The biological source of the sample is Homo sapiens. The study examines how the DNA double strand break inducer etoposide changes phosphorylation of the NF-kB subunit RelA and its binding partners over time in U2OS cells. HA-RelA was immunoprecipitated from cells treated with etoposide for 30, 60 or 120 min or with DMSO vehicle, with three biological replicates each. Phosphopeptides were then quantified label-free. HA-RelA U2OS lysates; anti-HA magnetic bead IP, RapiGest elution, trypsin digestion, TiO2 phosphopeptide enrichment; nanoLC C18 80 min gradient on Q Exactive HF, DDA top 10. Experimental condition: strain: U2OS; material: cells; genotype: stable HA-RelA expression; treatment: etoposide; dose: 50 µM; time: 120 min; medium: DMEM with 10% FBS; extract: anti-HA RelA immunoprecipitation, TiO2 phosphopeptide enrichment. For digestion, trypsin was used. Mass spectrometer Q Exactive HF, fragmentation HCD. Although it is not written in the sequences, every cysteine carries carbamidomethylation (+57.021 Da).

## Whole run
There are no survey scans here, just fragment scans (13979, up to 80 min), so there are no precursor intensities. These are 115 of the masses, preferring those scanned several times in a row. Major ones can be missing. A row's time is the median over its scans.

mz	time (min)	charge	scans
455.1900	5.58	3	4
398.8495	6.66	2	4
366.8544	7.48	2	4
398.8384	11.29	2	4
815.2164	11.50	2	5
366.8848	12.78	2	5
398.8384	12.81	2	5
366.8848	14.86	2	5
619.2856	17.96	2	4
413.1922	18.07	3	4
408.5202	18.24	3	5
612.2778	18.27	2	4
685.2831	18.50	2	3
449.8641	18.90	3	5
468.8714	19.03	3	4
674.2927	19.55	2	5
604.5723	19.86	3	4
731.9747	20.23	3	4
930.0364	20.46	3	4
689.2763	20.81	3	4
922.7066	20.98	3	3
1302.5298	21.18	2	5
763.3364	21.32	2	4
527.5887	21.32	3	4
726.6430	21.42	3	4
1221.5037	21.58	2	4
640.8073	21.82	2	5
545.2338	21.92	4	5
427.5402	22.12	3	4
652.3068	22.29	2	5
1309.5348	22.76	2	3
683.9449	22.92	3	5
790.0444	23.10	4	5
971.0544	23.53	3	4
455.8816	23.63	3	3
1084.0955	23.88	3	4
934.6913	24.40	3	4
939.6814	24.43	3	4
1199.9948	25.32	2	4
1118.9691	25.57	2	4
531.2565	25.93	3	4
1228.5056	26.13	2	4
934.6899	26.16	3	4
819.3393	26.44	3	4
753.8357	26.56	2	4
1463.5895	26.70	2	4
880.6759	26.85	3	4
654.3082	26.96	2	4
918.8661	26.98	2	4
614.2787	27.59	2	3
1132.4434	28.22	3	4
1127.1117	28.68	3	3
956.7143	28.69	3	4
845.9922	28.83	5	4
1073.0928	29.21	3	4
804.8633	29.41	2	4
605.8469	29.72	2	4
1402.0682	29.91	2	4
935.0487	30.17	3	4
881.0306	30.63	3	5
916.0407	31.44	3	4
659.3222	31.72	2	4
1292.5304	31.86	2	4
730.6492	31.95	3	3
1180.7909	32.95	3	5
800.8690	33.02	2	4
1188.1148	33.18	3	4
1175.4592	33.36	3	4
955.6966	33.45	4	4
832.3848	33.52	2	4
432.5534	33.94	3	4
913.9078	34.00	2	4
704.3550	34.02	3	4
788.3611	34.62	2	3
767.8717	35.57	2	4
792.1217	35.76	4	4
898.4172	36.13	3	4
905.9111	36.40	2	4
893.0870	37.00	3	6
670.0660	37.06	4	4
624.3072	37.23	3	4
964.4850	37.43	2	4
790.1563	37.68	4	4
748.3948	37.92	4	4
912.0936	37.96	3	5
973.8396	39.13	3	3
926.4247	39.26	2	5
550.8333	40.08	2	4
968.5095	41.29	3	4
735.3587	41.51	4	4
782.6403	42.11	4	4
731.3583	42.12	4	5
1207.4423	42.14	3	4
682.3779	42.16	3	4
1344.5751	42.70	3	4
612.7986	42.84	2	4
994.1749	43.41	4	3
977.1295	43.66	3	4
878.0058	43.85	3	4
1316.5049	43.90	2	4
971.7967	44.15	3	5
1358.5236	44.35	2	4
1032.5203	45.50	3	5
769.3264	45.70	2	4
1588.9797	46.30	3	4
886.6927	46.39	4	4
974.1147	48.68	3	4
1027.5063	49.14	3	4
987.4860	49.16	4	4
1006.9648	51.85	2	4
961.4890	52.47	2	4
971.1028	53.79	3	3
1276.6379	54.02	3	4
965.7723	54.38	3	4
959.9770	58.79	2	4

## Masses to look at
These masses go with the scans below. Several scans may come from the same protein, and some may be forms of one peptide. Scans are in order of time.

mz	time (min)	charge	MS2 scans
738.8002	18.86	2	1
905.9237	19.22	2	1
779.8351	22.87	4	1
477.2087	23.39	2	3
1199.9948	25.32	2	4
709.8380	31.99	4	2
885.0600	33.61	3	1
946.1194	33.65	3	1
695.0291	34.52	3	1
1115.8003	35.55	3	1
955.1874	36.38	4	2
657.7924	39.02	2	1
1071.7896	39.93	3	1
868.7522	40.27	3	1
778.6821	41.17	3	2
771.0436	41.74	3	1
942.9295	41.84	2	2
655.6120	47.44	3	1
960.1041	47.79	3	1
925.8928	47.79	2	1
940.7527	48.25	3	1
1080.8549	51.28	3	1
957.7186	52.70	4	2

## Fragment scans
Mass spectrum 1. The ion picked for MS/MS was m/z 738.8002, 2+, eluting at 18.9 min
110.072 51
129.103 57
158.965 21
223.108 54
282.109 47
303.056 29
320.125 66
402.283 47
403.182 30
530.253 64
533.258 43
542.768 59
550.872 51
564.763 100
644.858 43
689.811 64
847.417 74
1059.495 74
Best match: SYS[+79.9663]PDGKESPSDK (prob. 0.85)
Source protein: Matrin-3 (MATR3, P43243)
Identified fragments: [(129.103, "y1-H2O"), (223.108, "a2"), (320.125, "b3-H3PO4"), (530.253, "y10++"), (533.258, "y5"), (564.763, "y11-H3PO4++"), (689.811, "p-H3PO4++"), (847.417, "y8"), (1059.495, "y10")]

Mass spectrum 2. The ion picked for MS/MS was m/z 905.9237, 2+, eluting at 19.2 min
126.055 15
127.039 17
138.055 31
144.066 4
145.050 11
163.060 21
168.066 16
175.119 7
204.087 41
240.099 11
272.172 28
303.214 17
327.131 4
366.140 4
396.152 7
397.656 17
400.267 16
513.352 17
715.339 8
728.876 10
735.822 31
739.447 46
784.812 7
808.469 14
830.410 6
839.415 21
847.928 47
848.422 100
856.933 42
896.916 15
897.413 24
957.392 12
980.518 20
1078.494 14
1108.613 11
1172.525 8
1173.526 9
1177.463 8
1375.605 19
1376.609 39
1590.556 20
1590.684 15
Best match: QQSSSSKGDS[+79.9663]PELKPR (prob. 0.99)
Source protein: Disabled homolog 2-interacting protein (DAB2IP, Q5VWQ8)
Identified fragments: [(175.119, "y1"), (240.099, "b2-NH3"), (272.172, "y2"), (327.131, "b3-NH3"), (400.267, "y3"), (513.352, "y4"), (715.339, "b7-H2O"), (728.876, "y14-H3PO4++"), (739.447, "y6"), (808.469, "y7-H3PO4"), (856.933, "p-H3PO4++"), (896.916, "p-H2O++"), (897.413, "p-NH3++"), (980.518, "y9-H3PO4"), (1078.494, "y9"), (1108.613, "y10-H3PO4")]

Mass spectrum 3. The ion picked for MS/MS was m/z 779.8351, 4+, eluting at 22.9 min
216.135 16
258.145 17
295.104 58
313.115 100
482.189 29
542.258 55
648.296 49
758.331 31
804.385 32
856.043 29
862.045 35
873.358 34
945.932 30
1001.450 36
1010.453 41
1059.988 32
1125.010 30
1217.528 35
Best match: QSNAS[+79.9663]SDVEVEEKETSVSKEDTDHEEK (prob. 0.40); alternatively QSNASS[+79.9663]DVEVEEKETSVSKEDTDHEEK (prob. 0.35); alternatively QS[+79.9663]NASSDVEVEEKETSVSKEDTDHEEK (prob. 0.10)
Too few site-determining ions to place the modification firmly.
Source protein: PC4 and SFRS1-interacting protein (PSIP1, O75475)
Identified fragments (first sequence): [(216.135, "internal-SK"), (258.145, "y2-H2O"), (313.115, "b3-NH3"), (542.258, "y4"), (758.331, "y6"), (873.358, "y7"), (945.932, "y16++"), (1001.450, "y17-H2O++"), (1010.453, "y17++"), (1059.988, "y18++"), (1217.528, "y10")]

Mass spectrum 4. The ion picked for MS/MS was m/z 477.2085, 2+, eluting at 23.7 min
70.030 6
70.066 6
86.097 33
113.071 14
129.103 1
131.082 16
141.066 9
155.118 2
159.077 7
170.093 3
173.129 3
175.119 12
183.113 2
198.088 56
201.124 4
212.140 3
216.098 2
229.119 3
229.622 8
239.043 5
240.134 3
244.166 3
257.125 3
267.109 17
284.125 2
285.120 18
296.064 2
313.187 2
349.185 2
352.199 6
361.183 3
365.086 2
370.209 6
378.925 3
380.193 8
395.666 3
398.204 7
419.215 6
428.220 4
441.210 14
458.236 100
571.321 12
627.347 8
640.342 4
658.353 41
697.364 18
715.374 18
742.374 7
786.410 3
Best match: S[+79.9663]AGSIPGER (prob. 0.99)
Source protein: Transcription factor p65 (RELA, Q04206)
Identified fragments: [(70.066, "imm P"), (86.097, "imm L/I"), (141.066, "b2-H3PO4"), (173.129, "internal-SI-CO"), (175.119, "y1"), (183.113, "internal-SI-H2O"), (198.088, "b3-H3PO4"), (201.124, "internal-SI"), (216.098, "internal-AGS"), (229.622, "y4++"), (239.043, "b2"), (284.125, "internal-PGE"), (285.120, "b4-H3PO4"), (296.064, "b3"), (349.185, "y7-H2O++"), (361.183, "y3"), (365.086, "b4-H2O"), (398.204, "b5-H3PO4"), (428.220, "p-H3PO4++"), (441.210, "y4-NH3"), (458.236, "y4"), (571.321, "y5"), (640.342, "y6-H2O"), (658.353, "y6"), (697.364, "y7-H2O"), (715.374, "y7"), (786.410, "y8")]

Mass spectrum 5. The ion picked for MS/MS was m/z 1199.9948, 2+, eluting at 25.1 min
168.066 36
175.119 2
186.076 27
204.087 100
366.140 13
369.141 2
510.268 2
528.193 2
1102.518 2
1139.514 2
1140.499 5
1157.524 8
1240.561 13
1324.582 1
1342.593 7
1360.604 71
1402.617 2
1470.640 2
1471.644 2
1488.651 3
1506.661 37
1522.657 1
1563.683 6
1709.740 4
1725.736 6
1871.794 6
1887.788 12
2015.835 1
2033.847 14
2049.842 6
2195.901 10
Best match: not identified

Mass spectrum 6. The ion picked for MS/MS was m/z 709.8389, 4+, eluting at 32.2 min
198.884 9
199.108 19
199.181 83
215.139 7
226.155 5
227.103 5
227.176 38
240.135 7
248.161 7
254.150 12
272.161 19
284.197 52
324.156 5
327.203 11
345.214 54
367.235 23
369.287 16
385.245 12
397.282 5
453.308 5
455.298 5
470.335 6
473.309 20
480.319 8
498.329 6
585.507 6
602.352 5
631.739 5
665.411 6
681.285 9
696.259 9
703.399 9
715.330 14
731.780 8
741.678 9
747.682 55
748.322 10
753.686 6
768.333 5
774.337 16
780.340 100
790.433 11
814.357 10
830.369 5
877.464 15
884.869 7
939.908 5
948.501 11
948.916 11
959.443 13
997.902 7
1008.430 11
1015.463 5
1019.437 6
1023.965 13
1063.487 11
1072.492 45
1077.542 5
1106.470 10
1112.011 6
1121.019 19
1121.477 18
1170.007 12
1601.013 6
Best match: LLGLTPPEGGAGDRS[+79.9663]EEEASSTEKPTK (prob. 0.99)
Source protein: Nucleolar protein 12 (NOL12, Q9UGY1)
Identified fragments: [(199.108, "internal-TP"), (199.181, "a2"), (215.139, "internal-LT"), (226.155, "internal-KP"), (227.103, "internal-PE"), (227.176, "b2"), (248.161, "y2"), (254.150, "internal-GLT-H2O"), (272.161, "internal-GLT"), (284.197, "b3"), (324.156, "internal-PPE"), (327.203, "y3-H2O"), (345.214, "y3"), (369.287, "a4"), (385.245, "internal-LGLT"), (397.282, "b4"), (455.298, "y4-H2O"), (470.335, "a5"), (473.309, "y4"), (480.319, "b5-H2O"), (498.329, "b5"), (602.352, "y5"), (703.399, "y6"), (780.340, "y22+++"), (790.433, "y7"), (877.464, "y8"), (948.501, "y9"), (959.443, "y19-H3PO4++"), (1008.430, "y19++"), (1023.965, "b20++"), (1072.492, "y21-H3PO4++"), (1077.542, "y10"), (1121.019, "y22-H3PO4++"), (1121.477, "y21++"), (1170.007, "y22++")]

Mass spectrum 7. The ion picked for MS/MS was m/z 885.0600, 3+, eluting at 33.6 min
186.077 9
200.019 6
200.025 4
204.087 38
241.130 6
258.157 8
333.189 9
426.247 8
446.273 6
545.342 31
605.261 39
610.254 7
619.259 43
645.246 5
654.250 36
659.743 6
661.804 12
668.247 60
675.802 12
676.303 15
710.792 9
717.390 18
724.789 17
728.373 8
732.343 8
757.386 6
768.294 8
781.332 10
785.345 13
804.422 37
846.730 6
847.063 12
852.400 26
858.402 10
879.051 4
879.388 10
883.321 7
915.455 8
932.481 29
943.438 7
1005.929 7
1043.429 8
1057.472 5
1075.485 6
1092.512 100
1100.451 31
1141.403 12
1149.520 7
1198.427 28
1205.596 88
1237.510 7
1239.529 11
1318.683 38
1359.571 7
Best match: TRS[+79.9663]VEDDEEGHLICQSGDVLSAR (prob. 0.99)
Source protein: Dual specificity protein kinase CLK1 (CLK1, P49759)
Identified fragments: [(241.130, "b2-NH3"), (258.157, "b2"), (333.189, "y3"), (426.247, "b4-H3PO4"), (446.273, "y4"), (545.342, "y5"), (619.259, "b11-H3PO4++"), (668.247, "b11++"), (675.802, "b12-H3PO4++"), (676.303, "b12-H3PO4++ M+1"), (717.390, "y7"), (724.789, "b12++"), (728.373, "y13++"), (732.343, "b13-H3PO4++"), (768.294, "b6"), (781.332, "b13++"), (785.345, "b7-H3PO4"), (804.422, "y8"), (852.400, "p-H3PO4+++"), (879.051, "p-H2O+++"), (879.388, "p-NH3+++"), (883.321, "b7"), (915.455, "y9-NH3"), (932.481, "y9"), (943.438, "y17++"), (1005.929, "b18-H3PO4++"), (1043.429, "b9-H3PO4"), (1075.485, "y10-NH3"), (1092.512, "y10"), (1100.451, "b10-H3PO4"), (1141.403, "b9"), (1149.520, "y21-H3PO4++"), (1198.427, "b10"), (1205.596, "y11"), (1237.510, "b11-H3PO4"), (1318.683, "y12")]

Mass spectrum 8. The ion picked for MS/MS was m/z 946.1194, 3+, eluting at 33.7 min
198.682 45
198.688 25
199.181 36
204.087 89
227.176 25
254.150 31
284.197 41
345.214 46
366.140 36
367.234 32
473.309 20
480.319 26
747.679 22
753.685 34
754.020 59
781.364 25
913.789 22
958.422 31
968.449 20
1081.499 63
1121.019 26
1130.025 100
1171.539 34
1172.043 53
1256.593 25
The same neutral mass as scan 6, in a different charge state. A modification may sit on another residue here, which would move the fragments between the two sites. The peaks in common include scan 6's b2, b3, y3 and y4.
Best match: LLGLT[+79.9663]PPEGGAGDRSEEEASSTEKPTK (prob. 0.90)
Source protein: Nucleolar protein 12 (NOL12, Q9UGY1)
Identified fragments: [(199.181, "a2"), (227.176, "b2"), (284.197, "b3"), (345.214, "y3"), (473.309, "y4"), (480.319, "b5-H3PO4"), (968.449, "y19++"), (1081.499, "y21++"), (1121.019, "y22-H2O++"), (1130.025, "y22++"), (1171.539, "y23-H3PO4++"), (1172.043, "y23-H3PO4++ M+1"), (1256.593, "y25-H3PO4++")]

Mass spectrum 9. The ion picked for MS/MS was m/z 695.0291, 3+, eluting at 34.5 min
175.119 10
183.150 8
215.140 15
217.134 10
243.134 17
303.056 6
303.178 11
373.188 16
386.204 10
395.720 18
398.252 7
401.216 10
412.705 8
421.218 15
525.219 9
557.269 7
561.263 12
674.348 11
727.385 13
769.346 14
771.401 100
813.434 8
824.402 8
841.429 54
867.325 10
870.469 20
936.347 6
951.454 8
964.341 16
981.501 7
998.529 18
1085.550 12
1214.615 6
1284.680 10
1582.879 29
Best match: RIQTNNNPFQVPIEEQR (prob. 0.99)
Source protein: Transcription factor p65 (RELA, Q04206)
Identified fragments: [(175.119, "y1"), (215.140, "internal-IE-CO"), (243.134, "internal-IE"), (303.178, "y2"), (373.188, "internal-PFQ"), (386.204, "y6++"), (398.252, "b3"), (412.705, "b7-NH3++"), (421.218, "b7++"), (561.263, "y4"), (674.348, "y5"), (727.385, "b6"), (771.401, "y6"), (813.434, "a7"), (824.402, "b7-NH3"), (841.429, "b7"), (870.469, "y7"), (981.501, "y8-NH3"), (998.529, "y8"), (1085.550, "b9")]

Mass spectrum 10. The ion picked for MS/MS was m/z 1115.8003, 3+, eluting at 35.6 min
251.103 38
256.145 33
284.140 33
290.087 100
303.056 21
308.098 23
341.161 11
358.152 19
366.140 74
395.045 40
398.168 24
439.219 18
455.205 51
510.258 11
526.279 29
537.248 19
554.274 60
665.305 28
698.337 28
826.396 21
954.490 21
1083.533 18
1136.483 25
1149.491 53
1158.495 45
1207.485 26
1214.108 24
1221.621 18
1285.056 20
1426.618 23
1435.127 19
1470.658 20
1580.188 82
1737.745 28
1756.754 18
Best match: SYQPWGNVPDANYTS[+79.9663]DEEEEKQSTAYEK (prob. 0.55); alternatively SYQPWGNVPDANYT[+79.9663]SDEEEEKQSTAYEK (prob. 0.35)
Too few site-determining ions to place the modification firmly.
Source protein: Serine/threonine-protein kinase 33 (STK33, Q9BYT3)
Identified fragments (first sequence): [(251.103, "b2"), (341.161, "y6-NH3++"), (358.152, "internal-WGN"), (398.168, "internal-PDAN"), (439.219, "y3"), (455.205, "internal-PWGN"), (510.258, "y4"), (554.274, "internal-PWGNV"), (698.337, "y6"), (826.396, "y7"), (954.490, "y8"), (1083.533, "y9"), (1158.495, "y20-H3PO4++"), (1207.485, "y20++"), (1435.127, "y25-H3PO4++"), (1470.658, "y12")]

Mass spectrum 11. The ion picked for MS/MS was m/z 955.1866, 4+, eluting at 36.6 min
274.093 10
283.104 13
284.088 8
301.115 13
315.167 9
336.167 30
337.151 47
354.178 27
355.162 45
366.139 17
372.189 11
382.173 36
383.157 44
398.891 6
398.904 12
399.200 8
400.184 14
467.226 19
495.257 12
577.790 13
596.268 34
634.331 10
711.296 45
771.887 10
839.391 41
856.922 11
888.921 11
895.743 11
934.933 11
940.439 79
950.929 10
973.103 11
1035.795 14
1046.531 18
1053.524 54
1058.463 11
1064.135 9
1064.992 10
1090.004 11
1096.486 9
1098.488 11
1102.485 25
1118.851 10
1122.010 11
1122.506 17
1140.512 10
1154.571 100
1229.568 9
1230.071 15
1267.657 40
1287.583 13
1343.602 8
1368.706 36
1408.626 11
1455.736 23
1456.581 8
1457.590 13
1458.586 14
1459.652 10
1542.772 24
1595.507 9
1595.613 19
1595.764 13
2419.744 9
Best match: unidentified

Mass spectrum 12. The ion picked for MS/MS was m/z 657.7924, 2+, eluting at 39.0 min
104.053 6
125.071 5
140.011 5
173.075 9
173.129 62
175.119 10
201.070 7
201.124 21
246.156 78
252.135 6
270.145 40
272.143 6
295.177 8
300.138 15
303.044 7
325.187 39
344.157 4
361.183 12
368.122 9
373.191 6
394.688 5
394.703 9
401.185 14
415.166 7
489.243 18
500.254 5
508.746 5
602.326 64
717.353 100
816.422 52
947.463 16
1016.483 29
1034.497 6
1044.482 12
Best match: SLS[+79.9663]MVDLQDAR (prob. 0.98)
Source protein: Disabled homolog 2-interacting protein (DAB2IP, Q5VWQ8)
Identified fragments: [(104.053, "imm M"), (173.129, "a2"), (175.119, "y1"), (201.124, "b2"), (246.156, "y2"), (270.145, "b3-H3PO4"), (344.157, "y3-NH3"), (361.183, "y3"), (368.122, "b3"), (401.185, "b4-H3PO4"), (489.243, "y4"), (500.254, "b5-H3PO4"), (508.746, "y9-H3PO4++"), (602.326, "y5"), (717.353, "y6"), (816.422, "y7"), (947.463, "y8"), (1016.483, "y9-H3PO4")]

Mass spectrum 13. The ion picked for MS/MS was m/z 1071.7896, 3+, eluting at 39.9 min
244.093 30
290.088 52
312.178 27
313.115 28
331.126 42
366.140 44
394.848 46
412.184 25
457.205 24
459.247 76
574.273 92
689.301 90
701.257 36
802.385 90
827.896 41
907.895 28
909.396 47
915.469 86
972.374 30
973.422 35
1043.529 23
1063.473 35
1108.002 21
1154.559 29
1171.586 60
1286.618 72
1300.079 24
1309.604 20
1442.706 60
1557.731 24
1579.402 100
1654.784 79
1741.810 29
Best match: SSSSVS[+79.9663]PSSNAPGSCSPDGVDQQLLDDFHR (prob. 0.65); alternatively SSSS[+79.9663]VSPSSNAPGSCSPDGVDQQLLDDFHR (prob. 0.10); alternatively SSS[+79.9663]SVSPSSNAPGSCSPDGVDQQLLDDFHR (prob. 0.10); alternatively SS[+79.9663]SSVSPSSNAPGSCSPDGVDQQLLDDFHR (prob. 0.05)
Too few site-determining ions to place the modification firmly.
Source protein: Tyrosine-protein phosphatase non-receptor type 3 (PTPN3, P26045)
Identified fragments (first sequence): [(244.093, "b3-H2O"), (312.178, "y2"), (331.126, "b4-H2O"), (457.205, "internal-PSSNA"), (459.247, "y3"), (574.273, "y4"), (689.301, "y5"), (802.385, "y6"), (827.896, "y14++"), (915.469, "y7"), (973.422, "b11-H3PO4"), (1043.529, "y8"), (1063.473, "y19-NH3++"), (1154.559, "y9-NH3"), (1171.586, "y9"), (1286.618, "y10"), (1300.079, "y24++"), (1442.706, "y12"), (1557.731, "y13"), (1654.784, "y14"), (1741.810, "y15")]

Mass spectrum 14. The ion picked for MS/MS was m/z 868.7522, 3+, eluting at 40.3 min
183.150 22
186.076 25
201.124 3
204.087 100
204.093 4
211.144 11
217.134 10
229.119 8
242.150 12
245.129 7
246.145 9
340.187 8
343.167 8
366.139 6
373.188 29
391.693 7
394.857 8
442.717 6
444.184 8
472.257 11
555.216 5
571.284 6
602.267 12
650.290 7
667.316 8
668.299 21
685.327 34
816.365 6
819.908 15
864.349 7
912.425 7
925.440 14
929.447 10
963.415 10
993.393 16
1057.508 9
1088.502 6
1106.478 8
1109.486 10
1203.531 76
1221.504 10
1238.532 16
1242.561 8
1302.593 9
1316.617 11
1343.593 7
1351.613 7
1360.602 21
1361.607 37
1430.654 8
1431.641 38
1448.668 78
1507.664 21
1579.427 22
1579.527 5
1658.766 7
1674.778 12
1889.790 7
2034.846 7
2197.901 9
Best match: IQTNNNPFQVPIEEQRGDYDLN (prob. 0.90)
Source protein: Transcription factor p65 (RELA, Q04206)
Identified fragments: [(229.119, "y2-NH3"), (242.150, "b2"), (246.145, "y2"), (340.187, "internal-PIE"), (373.188, "internal-PFQ"), (444.184, "internal-TNNN"), (472.257, "internal-PFQV"), (571.284, "b5"), (667.316, "b6-H2O"), (668.299, "b6-NH3"), (685.327, "b6"), (912.425, "b8-NH3"), (929.447, "b8"), (963.415, "y8-NH3"), (1057.508, "b9"), (1109.486, "y9"), (1221.504, "y10-NH3"), (1238.532, "y10"), (1351.613, "y11"), (1430.654, "y12-H2O"), (1431.641, "y12-NH3"), (1448.668, "y12"), (1658.766, "y14-NH3")]

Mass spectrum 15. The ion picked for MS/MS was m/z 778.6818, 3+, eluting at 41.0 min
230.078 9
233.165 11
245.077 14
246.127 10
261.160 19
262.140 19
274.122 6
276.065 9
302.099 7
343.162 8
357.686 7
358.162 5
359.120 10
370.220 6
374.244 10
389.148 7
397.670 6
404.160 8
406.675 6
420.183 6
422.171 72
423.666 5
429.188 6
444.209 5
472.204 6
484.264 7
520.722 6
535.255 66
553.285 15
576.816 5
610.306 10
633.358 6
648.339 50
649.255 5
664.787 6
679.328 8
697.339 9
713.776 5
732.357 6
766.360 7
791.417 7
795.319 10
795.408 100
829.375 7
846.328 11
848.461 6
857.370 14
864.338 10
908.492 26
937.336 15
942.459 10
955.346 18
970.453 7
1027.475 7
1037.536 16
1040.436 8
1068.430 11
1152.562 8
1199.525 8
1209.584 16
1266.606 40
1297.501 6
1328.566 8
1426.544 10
Best match: VNRNS[+79.9663]GSCLGGDEIFLLCDK (prob. 0.98)
Source protein: Transcription factor p65 (RELA, Q04206)
Identified fragments: [(230.078, "internal-GGD"), (233.165, "internal-IF-CO"), (245.077, "internal-DE"), (246.127, "internal-CL-CO"), (261.160, "internal-IF"), (262.140, "y2"), (274.122, "internal-CL"), (276.065, "internal-CD"), (302.099, "internal-GDE"), (343.162, "internal-LGGD"), (358.162, "internal-DEI"), (359.120, "internal-GGDE"), (370.220, "b3"), (374.244, "internal-IFL"), (389.148, "internal-LCD"), (404.160, "y3-H2O"), (422.171, "y3"), (429.188, "b8-H3PO4++"), (484.264, "b4"), (535.255, "y4"), (553.285, "b5-H3PO4"), (610.306, "b6-H3PO4"), (648.339, "y5"), (649.255, "b12++"), (664.787, "b13-H3PO4++"), (697.339, "b7-H3PO4"), (713.776, "b13++"), (795.319, "b7"), (795.408, "y6"), (857.370, "b8-H3PO4"), (908.492, "y7"), (937.336, "b8-H2O"), (955.346, "b8"), (970.453, "b9-H3PO4"), (1027.475, "b10-H3PO4"), (1037.536, "y8"), (1040.436, "a9"), (1068.430, "b9"), (1152.562, "y9"), (1199.525, "b12-H3PO4"), (1209.584, "y10"), (1266.606, "y11"), (1297.501, "b12"), (1328.566, "b13-H3PO4"), (1426.544, "b13")]

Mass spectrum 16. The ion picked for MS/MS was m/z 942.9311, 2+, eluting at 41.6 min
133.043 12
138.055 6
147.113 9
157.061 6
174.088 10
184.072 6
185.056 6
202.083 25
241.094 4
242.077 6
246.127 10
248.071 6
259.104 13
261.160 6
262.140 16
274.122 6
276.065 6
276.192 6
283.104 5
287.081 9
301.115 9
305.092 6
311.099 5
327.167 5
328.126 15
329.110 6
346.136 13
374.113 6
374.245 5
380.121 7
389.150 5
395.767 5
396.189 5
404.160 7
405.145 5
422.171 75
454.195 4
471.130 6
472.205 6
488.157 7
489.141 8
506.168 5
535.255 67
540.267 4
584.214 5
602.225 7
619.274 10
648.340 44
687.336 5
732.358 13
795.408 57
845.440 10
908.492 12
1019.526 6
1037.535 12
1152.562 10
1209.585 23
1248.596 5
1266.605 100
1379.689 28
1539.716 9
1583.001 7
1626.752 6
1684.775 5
Against scan 15, the neutral mass is about 449.18 Da lighter. Recurring here: that scan's y4, y5, y6, y7, y8, y9, y10 and y11. Shifted by that mass: scan 15's b7 to 346.136 (b4 here), b8 to 506.168 (b5 here).
Best match: NSGSCLGGDEIFLLCDK (prob. 0.99)
Source protein: Transcription factor p65 (RELA, Q04206)
Identified fragments: [(133.043, "imm C(cam)"), (147.113, "y1"), (174.088, "a2"), (184.072, "b2-H2O"), (185.056, "b2-NH3"), (202.083, "b2"), (241.094, "b3-H2O"), (242.077, "b3-NH3"), (246.127, "internal-CL-CO"), (248.071, "internal-SC"), (259.104, "b3"), (261.160, "internal-IF"), (262.140, "y2"), (274.122, "internal-CL"), (276.065, "internal-CD"), (287.081, "internal-GSC-H2O"), (305.092, "internal-GSC"), (328.126, "b4-H2O"), (329.110, "b4-NH3"), (346.136, "b4"), (374.245, "internal-IFL"), (389.150, "internal-LCD"), (404.160, "y3-H2O"), (405.145, "y3-NH3"), (422.171, "y3"), (488.157, "b5-H2O"), (489.141, "b5-NH3"), (506.168, "b5"), (535.255, "y4"), (602.225, "b6-NH3"), (648.340, "y5"), (795.408, "y6"), (908.492, "y7"), (1019.526, "y8-H2O"), (1037.535, "y8"), (1152.562, "y9"), (1209.585, "y10"), (1248.596, "y11-H2O"), (1266.605, "y11"), (1379.689, "y12"), (1539.716, "y13"), (1626.752, "y14")]

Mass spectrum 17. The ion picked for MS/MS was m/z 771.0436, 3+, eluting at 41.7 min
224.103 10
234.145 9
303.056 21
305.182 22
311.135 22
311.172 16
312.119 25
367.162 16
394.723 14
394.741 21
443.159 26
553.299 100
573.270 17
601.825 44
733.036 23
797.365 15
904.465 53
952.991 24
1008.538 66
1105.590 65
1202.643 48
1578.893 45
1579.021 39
Best match: QAEMLQNLT[+79.9663]PPPSYAATIASK (prob. 0.90)
Source protein: Krueppel-like factor 5 (KLF5, Q13887)
Identified fragments: [(234.145, "y2"), (305.182, "y3"), (311.135, "b3-H2O"), (312.119, "b3-NH3"), (443.159, "b4-NH3"), (553.299, "y11++"), (573.270, "b5"), (601.825, "y12++"), (797.365, "b7-H2O"), (1008.538, "y10"), (1105.590, "y11"), (1202.643, "y12")]

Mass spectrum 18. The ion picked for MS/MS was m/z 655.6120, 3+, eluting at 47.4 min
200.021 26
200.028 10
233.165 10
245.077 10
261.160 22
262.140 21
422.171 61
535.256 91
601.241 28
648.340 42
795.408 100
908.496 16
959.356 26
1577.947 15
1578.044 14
Best match: NSGS[+79.9663]CLGGDEIFLLCDK (prob. 0.45); alternatively NS[+79.9663]GSCLGGDEIFLLCDK (prob. 0.45)
Too few site-determining ions to place the modification firmly.
Source protein: Transcription factor p65 (RELA, Q04206)
Identified fragments (first sequence): [(233.165, "internal-IF-CO"), (245.077, "internal-DE"), (261.160, "internal-IF"), (262.140, "y2"), (422.171, "y3"), (535.256, "y4"), (601.241, "b6-H3PO4"), (648.340, "y5"), (795.408, "y6"), (908.496, "y7"), (959.356, "b10-H3PO4")]

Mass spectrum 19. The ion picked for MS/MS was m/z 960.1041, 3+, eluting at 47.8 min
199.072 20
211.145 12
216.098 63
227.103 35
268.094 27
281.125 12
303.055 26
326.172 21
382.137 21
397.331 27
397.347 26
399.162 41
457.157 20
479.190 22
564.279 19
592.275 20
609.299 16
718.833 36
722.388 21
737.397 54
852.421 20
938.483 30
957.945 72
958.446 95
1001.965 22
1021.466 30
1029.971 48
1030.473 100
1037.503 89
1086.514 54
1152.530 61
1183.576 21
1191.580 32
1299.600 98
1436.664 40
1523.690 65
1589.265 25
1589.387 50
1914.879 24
Best match: SQS[+79.9663]NPILGSPFFSHFDGQDSYAAAVR (prob. 0.90)
Source protein: Mitogen-activated protein kinase kinase kinase 20 (MAP3K20, Q9NYL2)
Identified fragments: [(199.072, "b2-NH3"), (211.145, "internal-PI"), (216.098, "b2"), (399.162, "b4-H3PO4"), (609.299, "b6-H3PO4"), (718.833, "y13++"), (722.388, "b7-H3PO4"), (737.397, "y7"), (852.421, "y8"), (957.945, "y17++"), (958.446, "y17++ M+1"), (1021.466, "y19-NH3++"), (1029.971, "y19++"), (1030.473, "y19++ M+1"), (1037.503, "y10"), (1086.514, "y20++"), (1152.530, "y11"), (1191.580, "y22++"), (1299.600, "y12"), (1436.664, "y13"), (1523.690, "y14"), (1914.879, "y17")]

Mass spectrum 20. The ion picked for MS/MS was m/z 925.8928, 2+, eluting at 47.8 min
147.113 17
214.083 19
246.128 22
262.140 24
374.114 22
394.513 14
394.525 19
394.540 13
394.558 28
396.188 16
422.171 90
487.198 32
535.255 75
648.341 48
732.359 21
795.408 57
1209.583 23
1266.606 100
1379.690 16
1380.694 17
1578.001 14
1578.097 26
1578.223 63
Relative to scan 15, this peptide measures about 483.25 Da lighter. Recurring here: that scan's y2, y3, y4, y5, y6, y10 and y11.
Best match: SGS[+79.9663]CLGGDEIFLLCDK (prob. 0.75); alternatively S[+79.9663]GSCLGGDEIFLLCDK (prob. 0.25)
Too few site-determining ions to place the modification firmly.
Source protein: Transcription factor p65 (RELA, Q04206)
Identified fragments (first sequence): [(147.113, "y1"), (214.083, "b3-H3PO4"), (262.140, "y2"), (374.114, "b4-H3PO4"), (422.171, "y3"), (487.198, "b5-H3PO4"), (535.255, "y4"), (648.341, "y5"), (795.408, "y6"), (1209.583, "y10"), (1266.606, "y11"), (1379.690, "y12"), (1380.694, "y12 M+1")]

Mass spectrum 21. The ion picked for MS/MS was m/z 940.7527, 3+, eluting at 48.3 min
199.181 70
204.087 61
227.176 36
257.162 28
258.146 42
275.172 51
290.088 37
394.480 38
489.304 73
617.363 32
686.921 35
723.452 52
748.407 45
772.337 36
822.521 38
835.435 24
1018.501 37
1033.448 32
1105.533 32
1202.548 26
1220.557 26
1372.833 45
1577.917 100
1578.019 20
Best match: LLEDGEDFNLGDALDSS[+79.9663]NSMQTIQK (prob. 0.75); alternatively LLEDGEDFNLGDALDS[+79.9663]SNSMQTIQK (prob. 0.10)
Too few site-determining ions to place the modification firmly.
Source protein: Keratin, type I cytoskeletal 18 (KRT18, P05783) (or a close relative)
Identified fragments (first sequence): [(199.181, "a2"), (227.176, "b2"), (257.162, "y2-H2O"), (258.146, "y2-NH3"), (275.172, "y2"), (489.304, "y4"), (617.363, "y5"), (748.407, "y6"), (772.337, "b7"), (835.435, "y7"), (1018.501, "y9-H3PO4"), (1033.448, "b9"), (1105.533, "y10-H3PO4"), (1220.557, "y11-H3PO4")]

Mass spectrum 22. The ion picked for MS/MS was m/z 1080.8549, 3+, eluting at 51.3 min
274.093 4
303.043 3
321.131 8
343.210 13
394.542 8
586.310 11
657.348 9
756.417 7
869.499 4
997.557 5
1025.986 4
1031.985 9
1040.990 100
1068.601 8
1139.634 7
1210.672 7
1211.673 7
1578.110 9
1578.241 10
Best match: TLDGEAGS[+79.9663]PAGPDVLPTDGQAAAAQLVAGWPAR isolated at M+1 (prob. 0.70); alternatively T[+79.9663]LDGEAGSPAGPDVLPTDGQAAAAQLVAGWPAR isolated at M+1 (prob. 0.10); alternatively TLDGEAGSPAGPDVLPT[+79.9663]DGQAAAAQLVAGWPAR isolated at M+1 (prob. 0.10)
Too few site-determining ions to place the modification firmly.
Source protein: Disabled homolog 2-interacting protein (DAB2IP, Q5VWQ8)
Identified fragments (first sequence): [(343.210, "y3"), (586.310, "y5"), (657.348, "y6"), (756.417, "y7"), (869.499, "y8"), (997.557, "y9"), (1068.601, "y10"), (1139.634, "y11"), (1210.672, "y12"), (1211.673, "y12 M+1")]

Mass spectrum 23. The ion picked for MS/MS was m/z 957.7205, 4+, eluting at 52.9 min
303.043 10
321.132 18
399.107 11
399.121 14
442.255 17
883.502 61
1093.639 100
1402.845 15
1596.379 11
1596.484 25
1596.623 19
Best match: VSEPGTSSQQSDEILSES[+79.9663]PSPSDPVLPLPALIQEGR isolated at M+1 (prob. 0.15); alternatively VSEPGTSSQQSDEILSESPS[+79.9663]PSDPVLPLPALIQEGR isolated at M+1 (prob. 0.15)
Too few site-determining ions to place the modification firmly.
Source protein: Sp110 nuclear body protein (SP110, Q9HB58), if the peptide is right
Identified fragments (first sequence): [(442.255, "y8++"), (883.502, "y8"), (1093.639, "y10"), (1402.845, "y13")]

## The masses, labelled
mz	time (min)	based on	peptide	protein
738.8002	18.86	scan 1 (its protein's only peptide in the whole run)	SYS[+79.9663]PDGKESPSDK	MATR3 (rests on one peptide)
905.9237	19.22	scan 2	QQSSSSKGDS[+79.9663]PELKPR	DAB2IP
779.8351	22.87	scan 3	QSNAS[+79.9663]SDVEVEEKETSVSKEDTDHEEK (site uncertain)	PSIP1
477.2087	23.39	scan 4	S[+79.9663]AGSIPGER	RELA
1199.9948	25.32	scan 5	unlabelled	-
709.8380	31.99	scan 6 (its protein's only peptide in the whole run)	LLGLTPPEGGAGDRS[+79.9663]EEEASSTEKPTK	NOL12 (rests on one peptide)
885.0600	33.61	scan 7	TRS[+79.9663]VEDDEEGHLICQSGDVLSAR	CLK1
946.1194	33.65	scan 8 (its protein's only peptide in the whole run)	LLGLT[+79.9663]PPEGGAGDRSEEEASSTEKPTK	NOL12 (rests on one peptide)
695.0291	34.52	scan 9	RIQTNNNPFQVPIEEQR	RELA
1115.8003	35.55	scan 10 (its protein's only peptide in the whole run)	SYQPWGNVPDANYTS[+79.9663]DEEEEKQSTAYEK (site uncertain)	STK33 (rests on one peptide)
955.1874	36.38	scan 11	unlabelled	-
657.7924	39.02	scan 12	SLS[+79.9663]MVDLQDAR	DAB2IP
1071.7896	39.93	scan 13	SSSSVS[+79.9663]PSSNAPGSCSPDGVDQQLLDDFHR (site uncertain)	PTPN3
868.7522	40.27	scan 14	IQTNNNPFQVPIEEQRGDYDLN	RELA
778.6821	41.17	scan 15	VNRNS[+79.9663]GSCLGGDEIFLLCDK	RELA
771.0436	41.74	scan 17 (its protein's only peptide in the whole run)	QAEMLQNLT[+79.9663]PPPSYAATIASK	KLF5 (rests on one peptide)
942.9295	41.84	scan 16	NSGSCLGGDEIFLLCDK	RELA
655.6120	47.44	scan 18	NSGS[+79.9663]CLGGDEIFLLCDK (site uncertain)	RELA
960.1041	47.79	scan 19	SQS[+79.9663]NPILGSPFFSHFDGQDSYAAAVR	MAP3K20
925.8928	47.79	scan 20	SGS[+79.9663]CLGGDEIFLLCDK (site uncertain)	RELA
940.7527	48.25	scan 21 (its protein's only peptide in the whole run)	LLEDGEDFNLGDALDSS[+79.9663]NSMQTIQK (site uncertain)	KRT18 (or a close relative) (rests on one peptide)
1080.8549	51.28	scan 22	TLDGEAGS[+79.9663]PAGPDVLPTDGQAAAAQLVAGWPAR isolated at M+1 (site uncertain)	DAB2IP
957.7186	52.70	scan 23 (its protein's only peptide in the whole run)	VSEPGTSSQQSDEILSES[+79.9663]PSPSDPVLPLPALIQEGR isolated at M+1 (only a guess)	SP110, if the peptide is right (rests on one peptide)

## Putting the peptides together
- Scans 2, 12 and 22: 3 peptides of Disabled homolog 2-interacting protein (DAB2IP, Q5VWQ8). These scans cover residues 745-788 and 969-984 of its 1189 residues.
- Scans 4, 9, 14, 15, 16, 18 and 20: 6 peptides of Transcription factor p65 (RELA, Q04206). These scans cover residues 42-50, 133-155 and 199-218 of its 551 residues.